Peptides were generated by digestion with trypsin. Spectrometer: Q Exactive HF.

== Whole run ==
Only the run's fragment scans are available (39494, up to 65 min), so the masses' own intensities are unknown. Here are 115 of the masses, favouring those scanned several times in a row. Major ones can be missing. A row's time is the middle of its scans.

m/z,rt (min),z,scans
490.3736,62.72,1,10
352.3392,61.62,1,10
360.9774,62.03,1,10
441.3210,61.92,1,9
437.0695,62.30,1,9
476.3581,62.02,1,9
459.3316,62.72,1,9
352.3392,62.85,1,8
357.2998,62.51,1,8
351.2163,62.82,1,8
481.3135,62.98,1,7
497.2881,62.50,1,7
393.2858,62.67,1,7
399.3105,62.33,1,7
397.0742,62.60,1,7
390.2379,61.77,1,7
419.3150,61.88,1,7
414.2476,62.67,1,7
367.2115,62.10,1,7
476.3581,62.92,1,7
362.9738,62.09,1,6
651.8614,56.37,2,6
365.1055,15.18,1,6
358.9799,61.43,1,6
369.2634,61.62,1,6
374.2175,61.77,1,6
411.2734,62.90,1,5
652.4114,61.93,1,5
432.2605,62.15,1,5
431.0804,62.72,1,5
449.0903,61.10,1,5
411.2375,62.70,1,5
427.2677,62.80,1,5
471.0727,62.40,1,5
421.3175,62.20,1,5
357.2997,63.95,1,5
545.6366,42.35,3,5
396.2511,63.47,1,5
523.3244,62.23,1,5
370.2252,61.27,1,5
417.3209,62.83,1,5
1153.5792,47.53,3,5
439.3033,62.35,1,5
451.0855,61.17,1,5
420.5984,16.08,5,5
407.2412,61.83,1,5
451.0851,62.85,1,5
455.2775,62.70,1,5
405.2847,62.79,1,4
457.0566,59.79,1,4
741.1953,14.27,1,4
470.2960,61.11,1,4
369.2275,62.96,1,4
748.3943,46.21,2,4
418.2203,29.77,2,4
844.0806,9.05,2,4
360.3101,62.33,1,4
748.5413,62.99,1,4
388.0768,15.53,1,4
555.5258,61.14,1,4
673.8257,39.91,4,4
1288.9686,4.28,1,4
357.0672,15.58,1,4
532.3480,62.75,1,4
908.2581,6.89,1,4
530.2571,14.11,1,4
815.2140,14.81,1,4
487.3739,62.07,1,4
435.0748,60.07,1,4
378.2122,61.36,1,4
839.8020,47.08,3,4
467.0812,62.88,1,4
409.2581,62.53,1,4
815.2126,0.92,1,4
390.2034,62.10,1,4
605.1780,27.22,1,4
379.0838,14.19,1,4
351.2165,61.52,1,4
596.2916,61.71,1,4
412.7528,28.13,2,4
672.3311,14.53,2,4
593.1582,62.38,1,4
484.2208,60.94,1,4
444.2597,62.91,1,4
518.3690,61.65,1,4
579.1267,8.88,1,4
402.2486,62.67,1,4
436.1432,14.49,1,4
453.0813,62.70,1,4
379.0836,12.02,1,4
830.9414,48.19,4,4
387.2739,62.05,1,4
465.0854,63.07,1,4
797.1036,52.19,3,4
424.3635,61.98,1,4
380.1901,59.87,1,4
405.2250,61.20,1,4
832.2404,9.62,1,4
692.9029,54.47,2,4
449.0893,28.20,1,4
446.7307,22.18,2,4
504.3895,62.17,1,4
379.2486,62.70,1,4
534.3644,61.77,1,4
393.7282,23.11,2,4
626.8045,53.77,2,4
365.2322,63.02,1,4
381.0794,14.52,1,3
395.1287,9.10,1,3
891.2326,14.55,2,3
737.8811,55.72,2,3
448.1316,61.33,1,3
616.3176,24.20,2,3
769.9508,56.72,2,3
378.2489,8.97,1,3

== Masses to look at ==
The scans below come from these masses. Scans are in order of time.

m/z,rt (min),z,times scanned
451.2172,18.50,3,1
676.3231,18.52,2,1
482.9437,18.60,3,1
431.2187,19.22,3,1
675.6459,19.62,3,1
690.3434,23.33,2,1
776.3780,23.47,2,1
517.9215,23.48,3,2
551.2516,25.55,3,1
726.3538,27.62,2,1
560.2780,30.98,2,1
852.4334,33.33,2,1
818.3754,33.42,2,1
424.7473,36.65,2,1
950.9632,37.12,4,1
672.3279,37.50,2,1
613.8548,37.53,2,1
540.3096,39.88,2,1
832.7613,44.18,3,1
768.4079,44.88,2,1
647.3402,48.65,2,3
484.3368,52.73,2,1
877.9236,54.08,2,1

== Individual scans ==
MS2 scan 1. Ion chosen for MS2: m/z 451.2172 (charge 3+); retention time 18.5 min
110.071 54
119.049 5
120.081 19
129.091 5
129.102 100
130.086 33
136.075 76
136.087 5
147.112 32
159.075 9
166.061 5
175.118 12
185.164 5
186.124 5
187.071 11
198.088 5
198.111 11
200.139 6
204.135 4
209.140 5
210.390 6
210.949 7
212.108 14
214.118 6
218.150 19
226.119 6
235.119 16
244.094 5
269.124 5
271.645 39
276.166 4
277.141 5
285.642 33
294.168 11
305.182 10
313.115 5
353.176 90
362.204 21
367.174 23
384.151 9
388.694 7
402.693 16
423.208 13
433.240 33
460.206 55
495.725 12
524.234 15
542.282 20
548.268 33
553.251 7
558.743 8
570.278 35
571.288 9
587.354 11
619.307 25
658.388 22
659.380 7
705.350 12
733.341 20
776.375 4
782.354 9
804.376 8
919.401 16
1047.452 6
Annotated peaks:
- y1-H2O, 129.102
- Imm-Y, 136.075
- b7++, 460.206
- Imm-H, 110.071
- b4, 570.278
- y5, 433.240
- y1-NH3, 130.086
- b4++, 285.642
- y6, 548.268
- y1, 147.112
- y7, 619.307
- b5++, 367.174
- y4, 362.204
- a4, 542.282
- b5, 733.341
- Imm-F, 120.081
- y2, 218.150
- b7, 919.401
- b6++, 402.693
- b9++, 524.234
- b3++, 212.108
- b3, 423.208
- b8++, 495.725
- a5, 705.350
- b2, 294.168
- int(AD), 187.071
- y3, 305.182
- int(SA), 159.075
- b10-H2O++, 558.743
- b6, 804.376
- b4-NH3, 553.251
- y2-H2O, 200.139
- b9, 1047.452
- int(DAG), 244.094
- b2-NH3, 277.141
Top hit: HREFYADAGSAK
Match probability: 99%
Alternatives: none

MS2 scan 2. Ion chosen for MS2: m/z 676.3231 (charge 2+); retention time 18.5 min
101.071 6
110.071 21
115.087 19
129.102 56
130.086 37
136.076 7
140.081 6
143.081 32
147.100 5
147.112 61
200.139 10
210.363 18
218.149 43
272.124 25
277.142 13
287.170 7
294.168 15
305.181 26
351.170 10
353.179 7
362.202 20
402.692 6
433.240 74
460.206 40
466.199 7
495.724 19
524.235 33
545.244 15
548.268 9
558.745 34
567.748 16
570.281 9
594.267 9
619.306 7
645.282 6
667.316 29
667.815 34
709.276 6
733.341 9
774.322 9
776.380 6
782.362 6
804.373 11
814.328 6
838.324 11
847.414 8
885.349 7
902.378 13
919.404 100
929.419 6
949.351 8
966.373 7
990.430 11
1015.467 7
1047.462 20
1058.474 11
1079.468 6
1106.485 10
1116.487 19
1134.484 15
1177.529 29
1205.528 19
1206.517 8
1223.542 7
Same neutral mass as scan 1, in a different charge state and at about the same time. Shared peaks include that scan's b9++, y1, y2, y3, y4, y5, y6 and y7.
Annotated peaks:
- b7, 919.404
- y5, 433.240
- y1, 147.112
- y1-H2O, 129.102
- y2, 218.149
- b7++, 460.206
- y1-NH3, 130.086
- b10-H2O++, 558.745
- precursor-NH3++, 667.815
- b9++, 524.235
- precursor-H2O++, 667.316
- a11, 1177.529
- y3, 305.181
- Imm-H, 110.071
- y4, 362.202
- b9, 1047.462
- b11, 1205.528
- b10-H2O, 1116.487
- b8++, 495.724
- b10++, 567.748
- b10, 1134.484
- b2, 294.168
- b2-NH3, 277.142
- b7-NH3, 902.378
- b8, 990.430
- y10, 1058.474
- b6, 804.373
- y2-H2O, 200.139
- b5, 733.341
- b11-H2O++, 594.267
- b4, 570.281
- y6, 548.268
- y3-H2O, 287.170
- y7, 619.306
- Imm-Y, 136.076
- a6, 776.380
- y8, 782.362
- b6++, 402.692
Top hit: HREFYADAGSAK
Match probability: 99%
Alternatives: none

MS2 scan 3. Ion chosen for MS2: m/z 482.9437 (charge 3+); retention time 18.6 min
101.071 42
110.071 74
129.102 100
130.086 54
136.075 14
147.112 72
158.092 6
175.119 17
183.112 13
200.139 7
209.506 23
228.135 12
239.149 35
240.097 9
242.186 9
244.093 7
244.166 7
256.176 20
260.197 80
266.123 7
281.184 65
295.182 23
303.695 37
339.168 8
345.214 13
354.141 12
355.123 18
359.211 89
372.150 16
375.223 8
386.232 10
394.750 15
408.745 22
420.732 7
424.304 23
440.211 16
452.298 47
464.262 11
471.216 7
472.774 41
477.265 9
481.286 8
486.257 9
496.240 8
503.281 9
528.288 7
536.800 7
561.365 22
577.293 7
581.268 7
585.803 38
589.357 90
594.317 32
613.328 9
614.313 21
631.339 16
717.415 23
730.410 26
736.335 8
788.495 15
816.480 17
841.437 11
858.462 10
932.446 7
Annotated peaks:
- y1-H2O, 129.102
- b5, 589.357
- b6++, 359.211
- y2, 260.197
- Imm-H, 110.071
- y1, 147.112
- y1-NH3, 130.086
- b4, 452.298
- Imm-Q, 101.071
- b8++, 472.774
- b10-NH3++, 585.803
- b2-NH3, 239.149
- b10++, 594.317
- y6, 730.410
- b5++, 295.182
- a4, 424.304
- b6, 717.415
- a5, 561.365
- b7++, 408.745
- y5-NH3, 614.313
- b2, 256.176
- b7, 816.480
- int(QQD), 372.150
- y5, 631.339
- int(QV), 228.135
- y7-NH3, 841.437
- b8-NH3++, 464.262
- y7, 858.462
- y2-H2O, 242.186
- y5-H2O, 613.328
- y4, 503.281
- precursor-NH3+++, 477.265
- y4-NH3, 486.257
- y3, 375.223
- b9-NH3++, 528.288
- int(QD), 244.093
- int(QV-CO), 200.139
- int(VQQD), 471.216
- int(HQ), 266.123
- y7-H2O++, 420.732
- b9++, 536.800
Top hit: VRPVHQVQQDLK
Match probability: 99%
Alternatives: none

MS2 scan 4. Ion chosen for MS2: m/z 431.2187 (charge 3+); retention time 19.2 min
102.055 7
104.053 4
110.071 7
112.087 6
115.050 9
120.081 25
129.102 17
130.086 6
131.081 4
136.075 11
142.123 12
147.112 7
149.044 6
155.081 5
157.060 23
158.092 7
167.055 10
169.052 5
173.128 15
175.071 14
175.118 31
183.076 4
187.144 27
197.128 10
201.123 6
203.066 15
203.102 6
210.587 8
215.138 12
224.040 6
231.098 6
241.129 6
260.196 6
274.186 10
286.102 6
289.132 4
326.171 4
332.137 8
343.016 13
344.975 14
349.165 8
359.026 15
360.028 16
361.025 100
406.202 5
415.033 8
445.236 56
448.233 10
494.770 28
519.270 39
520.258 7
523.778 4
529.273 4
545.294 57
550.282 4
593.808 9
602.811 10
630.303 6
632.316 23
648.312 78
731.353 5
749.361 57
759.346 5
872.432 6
Annotated peaks:
- y10++, 545.294
- y8++, 445.236
- y1, 175.118
- y9++, 494.770
- y6, 632.316
- b2, 203.066
- a2, 175.071
- y4, 448.233
- y11++, 602.811
- y11-H2O++, 593.808
- y1-NH3, 158.092
- b3-H2O, 286.102
- Imm-R-NH3, 112.087
- y8-NH3, 872.432
- Imm-M, 104.053
- y2-NH3, 289.132
Top hit: SDTVTRPSAAMR
Match probability: 99%
Alternatives: none

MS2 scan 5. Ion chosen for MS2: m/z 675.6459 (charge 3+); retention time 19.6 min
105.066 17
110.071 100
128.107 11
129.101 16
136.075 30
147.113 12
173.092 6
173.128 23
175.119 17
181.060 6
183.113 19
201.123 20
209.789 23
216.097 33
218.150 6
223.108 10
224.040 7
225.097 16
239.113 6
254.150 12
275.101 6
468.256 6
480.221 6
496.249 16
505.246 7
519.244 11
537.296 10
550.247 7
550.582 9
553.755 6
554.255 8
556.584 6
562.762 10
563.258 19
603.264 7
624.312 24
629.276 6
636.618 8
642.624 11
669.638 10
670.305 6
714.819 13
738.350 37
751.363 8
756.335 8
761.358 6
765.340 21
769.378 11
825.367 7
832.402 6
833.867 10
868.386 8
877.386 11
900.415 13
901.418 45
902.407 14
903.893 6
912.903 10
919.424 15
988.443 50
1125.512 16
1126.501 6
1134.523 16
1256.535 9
Annotated peaks:
- Imm-H, 110.071
- y9, 988.443
- y8, 901.418
- y7, 738.350
- Imm-Y, 136.075
- y6, 624.312
- a2, 173.128
- b15++, 765.340
- b2, 201.123
- b2-H2O, 183.113
- y10++, 563.258
- y1, 175.119
- y10, 1125.512
- int(SH), 225.097
- b5, 496.249
- y13++, 714.819
- b9, 900.415
- b3-H2O, 254.150
- b10++, 519.244
- b8, 769.378
- y18+++, 642.624
- y16++, 877.386
- y17++, 912.903
- y15++, 833.867
- precursor-H2O+++, 669.638
- b11++, 562.762
- y11, 1256.535
- y10-H2O++, 554.255
- b15-H2O++, 756.335
- y16-H2O++, 868.386
- b8-H2O, 751.363
- y15-NH3++, 825.367
- int(HT), 239.113
- b11-H2O++, 553.755
- int(TA), 173.092
- a5, 468.256
- y17-H2O++, 903.893
Top hit: VTASHTTAMHSYNGAYASR
Match probability: 99%
Alternatives: none

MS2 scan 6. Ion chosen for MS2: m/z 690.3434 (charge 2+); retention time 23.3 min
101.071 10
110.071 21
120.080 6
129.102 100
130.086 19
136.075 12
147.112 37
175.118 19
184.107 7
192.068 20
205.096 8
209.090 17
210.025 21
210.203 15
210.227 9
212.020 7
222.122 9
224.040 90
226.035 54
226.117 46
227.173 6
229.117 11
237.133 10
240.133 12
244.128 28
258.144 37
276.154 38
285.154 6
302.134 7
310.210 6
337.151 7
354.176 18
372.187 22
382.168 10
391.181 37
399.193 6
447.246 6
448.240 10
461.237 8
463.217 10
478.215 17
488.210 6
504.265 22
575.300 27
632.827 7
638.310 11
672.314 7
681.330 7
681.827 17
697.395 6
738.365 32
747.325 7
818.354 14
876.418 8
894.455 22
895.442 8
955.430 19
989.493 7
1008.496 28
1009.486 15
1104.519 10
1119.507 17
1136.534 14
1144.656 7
Annotated peaks:
- y1-H2O, 129.102
- b2-H2O, 226.117
- y2, 276.154
- y1, 147.112
- y2-H2O, 258.144
- y3, 391.181
- y6, 738.365
- y9, 1008.496
- b2, 244.128
- y5, 575.300
- b3, 372.187
- y8, 894.455
- y4, 504.265
- y1-NH3, 130.086
- b3-H2O, 354.176
- precursor-NH3++, 681.827
- Imm-Y, 136.075
- int(ID), 229.117
- Imm-Q, 101.071
- b10, 1104.519
- int(YAID), 463.217
- b8, 876.418
- precursor-H2O++, 681.330
- y11++, 632.827
- b9, 989.493
Top hit: DKQNGVYAIDEK
Match probability: 99%
Alternatives: none

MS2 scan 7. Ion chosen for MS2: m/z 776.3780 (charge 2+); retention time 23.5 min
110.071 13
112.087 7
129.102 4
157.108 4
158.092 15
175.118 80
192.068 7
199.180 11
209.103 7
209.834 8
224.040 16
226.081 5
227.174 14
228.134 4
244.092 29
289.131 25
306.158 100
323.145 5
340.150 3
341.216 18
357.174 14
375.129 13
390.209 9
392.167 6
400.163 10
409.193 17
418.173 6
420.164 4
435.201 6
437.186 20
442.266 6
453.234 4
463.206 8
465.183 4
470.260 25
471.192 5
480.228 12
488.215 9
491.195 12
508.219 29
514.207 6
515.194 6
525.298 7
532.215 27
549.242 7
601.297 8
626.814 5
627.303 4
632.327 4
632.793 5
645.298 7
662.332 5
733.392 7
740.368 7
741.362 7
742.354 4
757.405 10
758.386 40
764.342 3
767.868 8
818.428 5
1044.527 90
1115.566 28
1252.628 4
Annotated peaks:
- y10, 1044.527
- y1, 175.118
- b5, 508.219
- y11, 1115.566
- b4, 437.186
- a4, 409.193
- a2, 158.092
- Imm-H, 110.071
- a5, 480.228
- b5-NH3, 491.195
- y4, 390.209
- precursor-NH3++, 767.868
- Imm-R-NH3, 112.087
- y12++, 626.814
- int(NHA), 323.145
- y8, 818.428
- b4-NH3, 420.164
- y12, 1252.628
- y6, 632.327
- y1-H2O, 157.108
Top hit: ANNHAPESVIEGASR
Match probability: 99%
Alternatives: none

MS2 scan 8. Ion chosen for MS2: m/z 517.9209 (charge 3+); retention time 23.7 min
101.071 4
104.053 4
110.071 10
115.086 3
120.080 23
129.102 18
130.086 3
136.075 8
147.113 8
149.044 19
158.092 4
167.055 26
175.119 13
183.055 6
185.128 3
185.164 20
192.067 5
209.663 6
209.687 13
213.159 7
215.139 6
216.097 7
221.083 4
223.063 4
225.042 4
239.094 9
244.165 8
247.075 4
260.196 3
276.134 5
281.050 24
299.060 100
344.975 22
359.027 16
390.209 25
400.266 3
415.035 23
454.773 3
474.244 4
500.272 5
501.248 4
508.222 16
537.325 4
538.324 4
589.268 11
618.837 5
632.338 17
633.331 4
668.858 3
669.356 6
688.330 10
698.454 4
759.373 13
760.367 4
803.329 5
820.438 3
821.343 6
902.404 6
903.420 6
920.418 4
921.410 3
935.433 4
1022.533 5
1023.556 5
The same neutral mass as scan 7, at another charge and at about the same time. Shared peaks include that scan's b5, y1, y4 and y6.
Annotated peaks:
- y4, 390.209
- y6, 632.338
- b5, 508.222
- y1, 175.119
- Imm-H, 110.071
- b8, 821.343
- b9-H2O, 902.404
- b8-H2O, 803.329
- a2, 158.092
- y9++, 474.244
- y5-H2O, 501.248
- b9, 920.418
Top hit: ANNHAPESVIEGASR
Match probability: 90%
Alternatives: none

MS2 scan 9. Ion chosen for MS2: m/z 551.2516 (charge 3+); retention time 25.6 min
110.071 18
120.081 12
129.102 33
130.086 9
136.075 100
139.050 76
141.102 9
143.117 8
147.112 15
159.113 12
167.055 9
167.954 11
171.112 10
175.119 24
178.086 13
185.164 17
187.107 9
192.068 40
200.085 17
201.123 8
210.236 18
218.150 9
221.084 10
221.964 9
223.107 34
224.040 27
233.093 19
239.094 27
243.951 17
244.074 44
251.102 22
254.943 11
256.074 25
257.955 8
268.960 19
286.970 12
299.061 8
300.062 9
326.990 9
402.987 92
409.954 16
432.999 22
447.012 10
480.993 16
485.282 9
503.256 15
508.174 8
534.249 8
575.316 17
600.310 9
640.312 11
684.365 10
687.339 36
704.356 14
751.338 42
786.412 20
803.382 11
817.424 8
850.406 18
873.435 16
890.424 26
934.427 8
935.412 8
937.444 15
Annotated peaks:
- Imm-Y, 136.075
- y1, 175.119
- Imm-H, 110.071
- y4, 503.256
- y5, 640.312
- y6, 803.382
- y7, 934.427
Top hit: IPAGMTM(+15.99)MYHAQER
Match probability: 55%
Alternatives: IPAGM(+15.99)TMMYHAQER [25%]; IPAGMTMM(+15.99)YHAQER [10%]
The fragments leave the site open.

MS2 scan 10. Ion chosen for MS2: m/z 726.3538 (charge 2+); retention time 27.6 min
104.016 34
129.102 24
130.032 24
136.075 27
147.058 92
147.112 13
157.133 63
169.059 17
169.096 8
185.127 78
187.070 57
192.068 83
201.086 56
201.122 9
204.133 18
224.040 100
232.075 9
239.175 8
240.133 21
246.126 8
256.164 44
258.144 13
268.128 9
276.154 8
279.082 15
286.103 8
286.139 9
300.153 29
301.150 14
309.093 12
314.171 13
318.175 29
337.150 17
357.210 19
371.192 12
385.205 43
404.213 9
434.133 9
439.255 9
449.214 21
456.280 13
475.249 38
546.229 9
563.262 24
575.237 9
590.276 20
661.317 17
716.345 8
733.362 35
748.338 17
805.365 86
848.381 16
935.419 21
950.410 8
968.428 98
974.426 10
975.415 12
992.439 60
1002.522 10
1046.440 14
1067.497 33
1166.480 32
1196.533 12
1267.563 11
Annotated peaks:
- y9, 968.428
- y8, 805.365
- b2, 185.127
- a2, 157.133
- b3, 256.164
- b4, 385.205
- y4, 475.249
- y10, 1067.497
- int(AEV), 300.153
- Imm-Y, 136.075
- y1-H2O, 129.102
- y5, 590.276
- a4, 357.210
- y6, 661.317
- y7, 748.338
- int(LAE), 314.171
- y2-H2O, 258.144
- y1, 147.112
- y11, 1196.533
- y12, 1267.563
- y3, 404.213
- y2, 276.154
- y9-H2O, 950.410
Top hit: ALAEVYGSADAQEK
Match probability: 99%
Alternatives: none

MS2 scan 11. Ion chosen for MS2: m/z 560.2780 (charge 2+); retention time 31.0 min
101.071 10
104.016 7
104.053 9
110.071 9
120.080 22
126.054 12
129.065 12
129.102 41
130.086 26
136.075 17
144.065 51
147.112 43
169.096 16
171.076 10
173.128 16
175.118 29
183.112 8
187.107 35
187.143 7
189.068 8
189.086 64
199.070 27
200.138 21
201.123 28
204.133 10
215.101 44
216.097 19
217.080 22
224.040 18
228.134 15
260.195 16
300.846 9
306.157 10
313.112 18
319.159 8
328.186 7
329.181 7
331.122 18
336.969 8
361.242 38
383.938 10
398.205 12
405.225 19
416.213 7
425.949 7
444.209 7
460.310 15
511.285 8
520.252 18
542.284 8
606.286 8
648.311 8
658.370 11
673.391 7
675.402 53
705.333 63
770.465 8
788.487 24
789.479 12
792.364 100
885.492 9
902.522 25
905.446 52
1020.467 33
Annotated peaks:
- y7, 792.364
- y6, 705.333
- y8, 905.446
- b2, 215.101
- a2, 187.107
- y9, 1020.467
- y1, 175.118
- y3, 405.225
- y4, 520.252
- Imm-Q, 101.071
- y2, 306.157
- Imm-M, 104.053
- y5, 648.311
- b3, 328.186
Top hit: VDLSGQDVMR
Match probability: 99%
Alternatives: none

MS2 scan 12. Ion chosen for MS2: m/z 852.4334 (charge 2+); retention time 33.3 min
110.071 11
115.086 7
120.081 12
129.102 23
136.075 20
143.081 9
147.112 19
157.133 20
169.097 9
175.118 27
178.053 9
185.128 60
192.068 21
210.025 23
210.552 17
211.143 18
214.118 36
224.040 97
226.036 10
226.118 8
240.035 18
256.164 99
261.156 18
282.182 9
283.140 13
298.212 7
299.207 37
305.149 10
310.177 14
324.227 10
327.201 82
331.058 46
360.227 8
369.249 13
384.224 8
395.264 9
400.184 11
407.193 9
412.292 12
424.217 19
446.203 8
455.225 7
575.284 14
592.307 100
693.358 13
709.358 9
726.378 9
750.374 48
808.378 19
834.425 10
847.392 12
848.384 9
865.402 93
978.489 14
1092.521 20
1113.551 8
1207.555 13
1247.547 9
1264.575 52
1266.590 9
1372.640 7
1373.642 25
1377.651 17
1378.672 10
Annotated peaks:
- y5, 592.307
- b3, 256.164
- y8, 865.402
- b4, 327.201
- b2, 185.128
- y12, 1264.575
- y7, 750.374
- a4, 299.207
- int(AAA), 214.118
- y1-H2O, 129.102
- Imm-Y, 136.075
- a2, 157.133
- y10, 1092.521
- y3, 424.217
- y1, 147.112
- y13, 1377.651
- y5-NH3, 575.284
- y2, 310.177
- y9, 978.489
- int(PAN), 283.140
- y11, 1207.555
- y6, 693.358
- y8-H2O, 847.392
- int(LGDN), 400.184
- y8-NH3, 848.384
- int(AA), 143.081
- b8, 726.378
- y3-NH3, 407.193
- y12-NH3, 1247.547
- int(PA), 169.097
- int(PANY), 446.203
- int(AA-CO), 115.086
Top hit: IAAALGDNIN(+0.98)GTPANYK
Match probability: 99%
Alternatives: none

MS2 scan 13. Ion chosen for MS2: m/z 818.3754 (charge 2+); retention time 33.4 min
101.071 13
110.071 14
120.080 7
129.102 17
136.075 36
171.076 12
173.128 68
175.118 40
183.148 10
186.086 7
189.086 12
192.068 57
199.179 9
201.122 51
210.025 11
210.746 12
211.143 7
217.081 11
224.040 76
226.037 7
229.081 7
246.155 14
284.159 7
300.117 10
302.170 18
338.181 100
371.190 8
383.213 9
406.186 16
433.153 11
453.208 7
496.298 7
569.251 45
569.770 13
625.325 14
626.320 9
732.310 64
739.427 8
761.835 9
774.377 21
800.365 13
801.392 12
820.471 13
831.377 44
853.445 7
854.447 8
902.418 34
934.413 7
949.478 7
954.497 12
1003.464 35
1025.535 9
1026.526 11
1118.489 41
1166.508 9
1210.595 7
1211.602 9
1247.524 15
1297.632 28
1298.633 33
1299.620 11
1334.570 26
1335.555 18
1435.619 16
Annotated peaks:
- y1, 175.118
- Imm-Y, 136.075
- Imm-H, 110.071
- Imm-Q, 101.071
- a2, 183.148
- y13++, 761.835
- y9, 1166.508
- b2, 211.143
- y7, 934.413
Top hit: IPAGMTMMYHAQER
Match probability: 90%
Alternatives: none
Probably co-isolated: VM(+15.99)IHQPLGGYQGQATDIEIHAR, charge 3, m/z 817.42; its peaks: y2 246.155, y3 383.213, y4 496.298, y7 853.445, y8 954.497, y9 1025.535, b12 1297.632

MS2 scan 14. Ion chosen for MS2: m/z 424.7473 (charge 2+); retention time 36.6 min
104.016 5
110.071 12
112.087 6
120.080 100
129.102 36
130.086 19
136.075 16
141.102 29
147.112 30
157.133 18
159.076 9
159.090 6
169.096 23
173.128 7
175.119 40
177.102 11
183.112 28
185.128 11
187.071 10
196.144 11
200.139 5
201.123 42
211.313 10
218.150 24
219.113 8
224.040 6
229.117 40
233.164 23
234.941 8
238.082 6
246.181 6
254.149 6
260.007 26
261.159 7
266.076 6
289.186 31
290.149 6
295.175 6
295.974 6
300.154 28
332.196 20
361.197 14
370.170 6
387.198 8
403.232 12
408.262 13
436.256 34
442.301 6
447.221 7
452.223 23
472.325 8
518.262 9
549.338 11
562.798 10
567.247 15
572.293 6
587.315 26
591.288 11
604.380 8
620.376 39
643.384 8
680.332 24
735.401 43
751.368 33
Annotated peaks:
- Imm-F, 120.080
- y7, 735.401
- a2, 201.123
- b2, 229.117
- y6, 620.376
- y1-H2O, 129.102
- y4, 436.256
- y3, 289.186
- y1, 147.112
- b3, 300.154
- y2, 218.150
- int(ALF), 332.196
- y1-NH3, 130.086
- int(ALFA), 403.232
- y5, 549.338
- int(DALF), 447.221
- int(FAA), 290.149
- y2-H2O, 200.139
Top hit: LDALFAAK
Match probability: 99%
Alternatives: none

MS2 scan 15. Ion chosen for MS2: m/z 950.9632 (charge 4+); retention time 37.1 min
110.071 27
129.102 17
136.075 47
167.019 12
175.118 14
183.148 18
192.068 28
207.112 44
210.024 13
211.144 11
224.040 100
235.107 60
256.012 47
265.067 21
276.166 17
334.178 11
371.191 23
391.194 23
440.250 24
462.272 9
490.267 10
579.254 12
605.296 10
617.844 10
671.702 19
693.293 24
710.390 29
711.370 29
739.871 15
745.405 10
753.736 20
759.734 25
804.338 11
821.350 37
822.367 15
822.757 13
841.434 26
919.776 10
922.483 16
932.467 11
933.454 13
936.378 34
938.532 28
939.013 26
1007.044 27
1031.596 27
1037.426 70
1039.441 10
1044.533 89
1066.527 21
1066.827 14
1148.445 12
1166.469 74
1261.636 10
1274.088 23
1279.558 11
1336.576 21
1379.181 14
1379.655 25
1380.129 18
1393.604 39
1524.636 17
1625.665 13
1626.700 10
Annotated peaks:
- b10, 1044.533
- y9, 1166.469
- y8, 1037.426
- b2, 235.107
- Imm-Y, 136.075
- a2, 207.112
- y12, 1393.604
- y6, 821.350
- y7, 936.378
- b18++, 938.532
- b19++, 1007.044
- Imm-H, 110.071
- b24+++, 841.434
- b21+++, 759.734
- int(DPVK), 440.250
- y5, 693.293
- b4, 391.194
- y22++, 1274.088
- int(VGVD), 371.191
- y11, 1336.576
- b19+++, 671.702
- int(PI-CO), 183.148
- y2, 276.166
- y13, 1524.636
- y24++, 1379.181
- y1, 175.118
- y14, 1625.665
- y4, 579.254
- y9-H2O, 1148.445
- y10, 1279.558
- b3, 334.178
- int(PI), 211.144
- y6-NH3, 804.338
- y24+++, 919.776
- b5, 490.267
- b24++, 1261.636
- b6, 605.296
- a5, 462.272
Top hit: AYVGVDPVKDPIPVRPTAHYTMGGIETDQNC[+71.0371]ETR
Match probability: 90%
Alternatives: none

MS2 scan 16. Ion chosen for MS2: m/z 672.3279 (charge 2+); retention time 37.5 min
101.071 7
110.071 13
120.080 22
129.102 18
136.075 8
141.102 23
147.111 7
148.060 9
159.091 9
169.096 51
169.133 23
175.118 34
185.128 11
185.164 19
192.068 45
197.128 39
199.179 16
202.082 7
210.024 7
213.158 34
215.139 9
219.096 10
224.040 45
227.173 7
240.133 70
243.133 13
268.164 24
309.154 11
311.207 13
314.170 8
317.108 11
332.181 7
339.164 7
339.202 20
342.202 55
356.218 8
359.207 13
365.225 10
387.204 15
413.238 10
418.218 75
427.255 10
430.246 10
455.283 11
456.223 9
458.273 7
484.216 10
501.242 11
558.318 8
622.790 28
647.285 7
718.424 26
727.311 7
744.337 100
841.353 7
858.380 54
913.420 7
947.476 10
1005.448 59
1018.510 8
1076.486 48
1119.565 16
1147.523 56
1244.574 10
Annotated peaks:
- y6, 744.337
- y3, 418.218
- int(PAA), 240.133
- y8, 1005.448
- y10, 1147.523
- y7, 858.380
- int(PA), 169.096
- y9, 1076.486
- b2, 197.128
- y1, 175.118
- y11++, 622.790
- b3, 268.164
- int(PA-CO), 141.102
- a2, 169.133
- Imm-F, 120.080
- b4, 339.202
- int(PAAF), 387.204
- a4, 311.207
- int(PAAFN), 501.242
- y11, 1244.574
- Imm-W, 159.091
- y6-NH3, 727.311
- y5, 647.285
- y7-NH3, 841.353
Top hit: VPAAFNPNDGWR
Match probability: 99%
Alternatives: none

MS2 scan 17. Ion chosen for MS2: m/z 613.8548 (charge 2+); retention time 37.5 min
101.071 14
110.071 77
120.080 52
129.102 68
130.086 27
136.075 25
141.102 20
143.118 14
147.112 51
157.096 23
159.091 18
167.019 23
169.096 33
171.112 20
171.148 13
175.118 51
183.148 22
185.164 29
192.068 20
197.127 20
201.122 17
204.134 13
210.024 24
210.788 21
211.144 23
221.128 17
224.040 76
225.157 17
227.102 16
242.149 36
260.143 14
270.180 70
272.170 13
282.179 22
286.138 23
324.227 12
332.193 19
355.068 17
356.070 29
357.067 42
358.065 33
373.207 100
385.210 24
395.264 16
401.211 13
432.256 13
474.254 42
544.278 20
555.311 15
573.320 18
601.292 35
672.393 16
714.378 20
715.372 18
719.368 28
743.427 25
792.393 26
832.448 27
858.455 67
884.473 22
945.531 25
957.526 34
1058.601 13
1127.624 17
Annotated peaks:
- y3, 373.207
- b3, 270.180
- a2, 129.102
- y8, 858.455
- y1, 147.112
- y4, 474.254
- y9, 957.526
- y1-NH3, 130.086
- y7, 743.427
- b2, 157.096
- int(VDA), 286.138
- y5, 573.320
- y11, 1127.624
- y6, 672.393
- b6, 555.311
Top hit: VGLVDAVVTPEK
Match probability: 99%
Alternatives: none

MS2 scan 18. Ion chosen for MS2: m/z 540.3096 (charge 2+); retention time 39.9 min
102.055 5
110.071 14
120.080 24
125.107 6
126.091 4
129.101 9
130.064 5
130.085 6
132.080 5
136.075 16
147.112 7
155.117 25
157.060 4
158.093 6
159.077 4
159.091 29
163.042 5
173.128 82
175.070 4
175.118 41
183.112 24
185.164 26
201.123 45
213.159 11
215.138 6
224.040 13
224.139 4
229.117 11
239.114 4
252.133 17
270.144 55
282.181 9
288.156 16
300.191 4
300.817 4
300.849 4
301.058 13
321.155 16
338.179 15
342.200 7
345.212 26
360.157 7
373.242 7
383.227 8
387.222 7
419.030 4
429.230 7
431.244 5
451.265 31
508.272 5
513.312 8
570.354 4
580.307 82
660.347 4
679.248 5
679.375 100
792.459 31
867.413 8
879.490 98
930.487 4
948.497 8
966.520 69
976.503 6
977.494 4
Annotated peaks:
- y5, 679.375
- y7, 879.490
- y4, 580.307
- a2, 173.128
- y8, 966.520
- b3-H2O, 270.144
- b2, 201.123
- y1, 175.118
- y6, 792.459
- y3, 451.265
- int(LV-CO), 185.164
- b2-H2O, 183.112
- y2-NH3, 321.155
- b3, 288.156
- Imm-Y, 136.075
- y2, 338.179
- int(LV), 213.159
- int(VE), 229.117
- int(SLV-H2O), 282.181
- b4-H2O, 383.227
- int(LVE), 342.200
- int(SLVE), 429.230
- int(SSLV), 387.222
- y1-NH3, 158.093
- y7-H2O++, 431.244
- Imm-E, 102.055
- int(SS-H2O), 157.060
- int(SS), 175.070
- int(SLV), 300.191
Top hit: LSSLVEIYR
Match probability: 99%
Alternatives: none

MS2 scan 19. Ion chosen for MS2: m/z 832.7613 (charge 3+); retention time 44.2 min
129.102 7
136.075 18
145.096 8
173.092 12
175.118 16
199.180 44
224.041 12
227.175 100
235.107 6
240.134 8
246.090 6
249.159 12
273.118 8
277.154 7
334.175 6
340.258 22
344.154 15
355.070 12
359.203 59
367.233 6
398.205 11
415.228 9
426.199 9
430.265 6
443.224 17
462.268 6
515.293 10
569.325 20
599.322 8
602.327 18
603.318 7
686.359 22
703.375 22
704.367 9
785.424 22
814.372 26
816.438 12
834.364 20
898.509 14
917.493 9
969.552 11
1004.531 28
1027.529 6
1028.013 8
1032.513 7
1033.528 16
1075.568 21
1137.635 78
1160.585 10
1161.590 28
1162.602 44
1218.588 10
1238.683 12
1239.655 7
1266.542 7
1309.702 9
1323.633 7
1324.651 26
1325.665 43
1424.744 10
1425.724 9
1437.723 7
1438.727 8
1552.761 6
Annotated peaks:
- y11, 1137.635
- y23++, 1162.602
- b24++, 1161.590
- y6, 686.359
- y7, 785.424
- y11++, 569.325
- b5, 443.224
- y1, 175.118
- b4, 344.154
- y8, 898.509
- y12, 1238.683
- b2, 173.092
- y9, 969.552
- y14, 1424.744
- b5-NH3, 426.199
- y13, 1309.702
- y14-NH3++, 704.367
- a5, 415.228
- int(TGN), 273.118
- y5, 599.322
- a2, 145.096
- int(PAA), 240.134
- y4, 462.268
- y20++, 1027.529
Top hit: ATGNVSTAELQDATPAALVSHVTSR
Match probability: 99%
Alternatives: none

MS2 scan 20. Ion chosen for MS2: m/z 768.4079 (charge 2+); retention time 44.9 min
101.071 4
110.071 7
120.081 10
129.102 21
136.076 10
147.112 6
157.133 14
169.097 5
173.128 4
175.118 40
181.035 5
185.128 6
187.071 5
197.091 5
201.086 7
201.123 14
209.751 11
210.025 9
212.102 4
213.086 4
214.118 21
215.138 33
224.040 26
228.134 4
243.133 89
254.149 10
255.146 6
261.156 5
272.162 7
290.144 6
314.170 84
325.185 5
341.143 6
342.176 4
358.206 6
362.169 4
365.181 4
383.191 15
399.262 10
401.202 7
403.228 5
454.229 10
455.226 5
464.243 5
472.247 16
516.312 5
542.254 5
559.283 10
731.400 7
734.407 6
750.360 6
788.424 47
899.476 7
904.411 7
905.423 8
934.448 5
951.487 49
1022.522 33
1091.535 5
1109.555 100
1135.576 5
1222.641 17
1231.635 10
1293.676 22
Annotated peaks:
- y10, 1109.555
- b2, 243.133
- b3, 314.170
- y8, 951.487
- y7, 788.424
- y1, 175.118
- y9, 1022.522
- a2, 215.138
- y12, 1293.676
- y11, 1222.641
- int(AI-CO), 157.133
- int(IS), 201.123
- Imm-Y, 136.076
- y6, 731.400
- int(EA), 201.086
- int(EAIS), 401.202
- y2, 290.144
- int(AI), 185.128
- y3, 403.228
- y4, 516.312
- y10-H2O, 1091.535
- Imm-Q, 101.071
- int(IS-CO), 173.128
Top hit: IEAISAYGSQLLDR
Match probability: 99%
Alternatives: none

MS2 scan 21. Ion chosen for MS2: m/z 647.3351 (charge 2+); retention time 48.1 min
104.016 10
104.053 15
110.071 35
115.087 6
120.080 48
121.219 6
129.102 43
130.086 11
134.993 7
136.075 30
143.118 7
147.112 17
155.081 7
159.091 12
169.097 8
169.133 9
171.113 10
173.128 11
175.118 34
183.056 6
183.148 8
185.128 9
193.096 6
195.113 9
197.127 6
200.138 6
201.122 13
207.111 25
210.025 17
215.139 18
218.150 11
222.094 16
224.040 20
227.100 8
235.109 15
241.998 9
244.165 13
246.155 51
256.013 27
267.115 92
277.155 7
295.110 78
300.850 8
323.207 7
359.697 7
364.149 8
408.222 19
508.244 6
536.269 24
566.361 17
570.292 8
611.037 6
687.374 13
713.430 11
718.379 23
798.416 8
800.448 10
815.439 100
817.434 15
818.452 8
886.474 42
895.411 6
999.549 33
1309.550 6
Annotated peaks:
- y7, 815.439
- a2, 267.115
- b2, 295.110
- y2, 246.155
- Imm-F, 120.080
- y8, 886.474
- y1, 175.118
- y9, 999.549
- Imm-Y, 136.075
- y6, 718.379
- y7++, 408.222
- Imm-M, 104.053
- int(IA), 185.128
- int(PP), 195.113
- int(PPIFD), 570.292
- int(AP), 169.097
- y7-NH3, 798.416
- y6++, 359.697
- int(YI), 277.155
- y4, 508.244
Top hit: MYIAPPIFDAR
Match probability: 99%
Alternatives: none

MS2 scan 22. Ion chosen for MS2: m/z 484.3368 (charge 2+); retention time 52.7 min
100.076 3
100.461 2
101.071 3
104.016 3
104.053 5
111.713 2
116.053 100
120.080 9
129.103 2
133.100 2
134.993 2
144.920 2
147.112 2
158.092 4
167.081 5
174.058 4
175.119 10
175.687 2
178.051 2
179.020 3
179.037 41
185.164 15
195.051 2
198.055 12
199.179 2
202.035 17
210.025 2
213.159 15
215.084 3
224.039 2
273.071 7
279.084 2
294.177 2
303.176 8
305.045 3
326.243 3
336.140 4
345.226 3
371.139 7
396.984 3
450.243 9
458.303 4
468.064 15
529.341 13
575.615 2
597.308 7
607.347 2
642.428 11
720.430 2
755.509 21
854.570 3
Annotated peaks:
- y7, 755.509
- a2, 185.164
- b2, 213.159
- y5, 529.341
- y6, 642.428
- y1, 175.119
- y1-NH3, 158.092
- y4, 458.303
- y3, 345.226
- b3, 326.243
- y8, 854.570
Top hit: LVLLALVAR
Match probability: 99%
Alternatives: none

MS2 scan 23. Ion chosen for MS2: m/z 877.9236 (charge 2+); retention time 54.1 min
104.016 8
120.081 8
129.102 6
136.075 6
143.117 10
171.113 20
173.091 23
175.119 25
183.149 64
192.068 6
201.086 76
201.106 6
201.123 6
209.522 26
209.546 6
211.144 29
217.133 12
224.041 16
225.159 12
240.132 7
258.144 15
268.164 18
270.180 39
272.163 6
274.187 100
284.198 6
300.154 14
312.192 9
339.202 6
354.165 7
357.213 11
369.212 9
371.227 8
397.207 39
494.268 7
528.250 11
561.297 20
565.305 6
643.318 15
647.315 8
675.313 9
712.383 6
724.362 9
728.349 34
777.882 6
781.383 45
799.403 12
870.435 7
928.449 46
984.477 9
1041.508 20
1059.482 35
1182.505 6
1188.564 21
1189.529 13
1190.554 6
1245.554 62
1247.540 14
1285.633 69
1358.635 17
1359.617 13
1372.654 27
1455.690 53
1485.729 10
Annotated peaks:
- y2, 274.187
- b2, 201.086
- int(PL-CO), 183.149
- y11, 1245.554
- y13, 1455.690
- y8, 928.449
- y7, 781.383
- b4, 397.207
- y9, 1059.482
- y13++, 728.349
- int(PL), 211.144
- y1, 175.119
- a2, 173.091
- int(LG), 171.113
- y5, 561.297
- int(PLG), 268.164
- y12, 1358.635
- b3, 300.154
- int(PLGEM), 528.250
- int(LG-CO), 143.117
- int(PLGEMF), 675.313
- y6, 724.362
- a4, 369.212
- Imm-F, 120.081
- a3, 272.163
- Imm-Y, 136.075
- y14++, 777.882
Top hit: AEVPLGEMFGYATDVR
Match probability: 99%
Alternatives: none

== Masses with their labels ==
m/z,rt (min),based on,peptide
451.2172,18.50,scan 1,HREFYADAGSAK
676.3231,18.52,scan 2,HREFYADAGSAK
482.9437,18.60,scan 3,VRPVHQVQQDLK
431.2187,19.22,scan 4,SDTVTRPSAAMR
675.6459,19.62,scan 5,VTASHTTAMHSYNGAYASR
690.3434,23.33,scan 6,DKQNGVYAIDEK
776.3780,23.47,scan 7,ANNHAPESVIEGASR
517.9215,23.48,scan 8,ANNHAPESVIEGASR
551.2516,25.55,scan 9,IPAGMTM(+15.99)MYHAQER (site uncertain)
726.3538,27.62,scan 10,ALAEVYGSADAQEK
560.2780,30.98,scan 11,VDLSGQDVMR
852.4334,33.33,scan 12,IAAALGDNIN(+0.98)GTPANYK
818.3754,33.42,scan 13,IPAGMTMMYHAQER
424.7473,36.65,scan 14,LDALFAAK
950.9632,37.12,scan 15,AYVGVDPVKDPIPVRPTAHYTMGGIETDQNC[+71.0371]ETR
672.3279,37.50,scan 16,VPAAFNPNDGWR
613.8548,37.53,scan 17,VGLVDAVVTPEK
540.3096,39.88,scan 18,LSSLVEIYR
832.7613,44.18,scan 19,ATGNVSTAELQDATPAALVSHVTSR
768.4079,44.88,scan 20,IEAISAYGSQLLDR
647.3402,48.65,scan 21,MYIAPPIFDAR
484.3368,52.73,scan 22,LVLLALVAR
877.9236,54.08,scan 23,AEVPLGEMFGYATDVR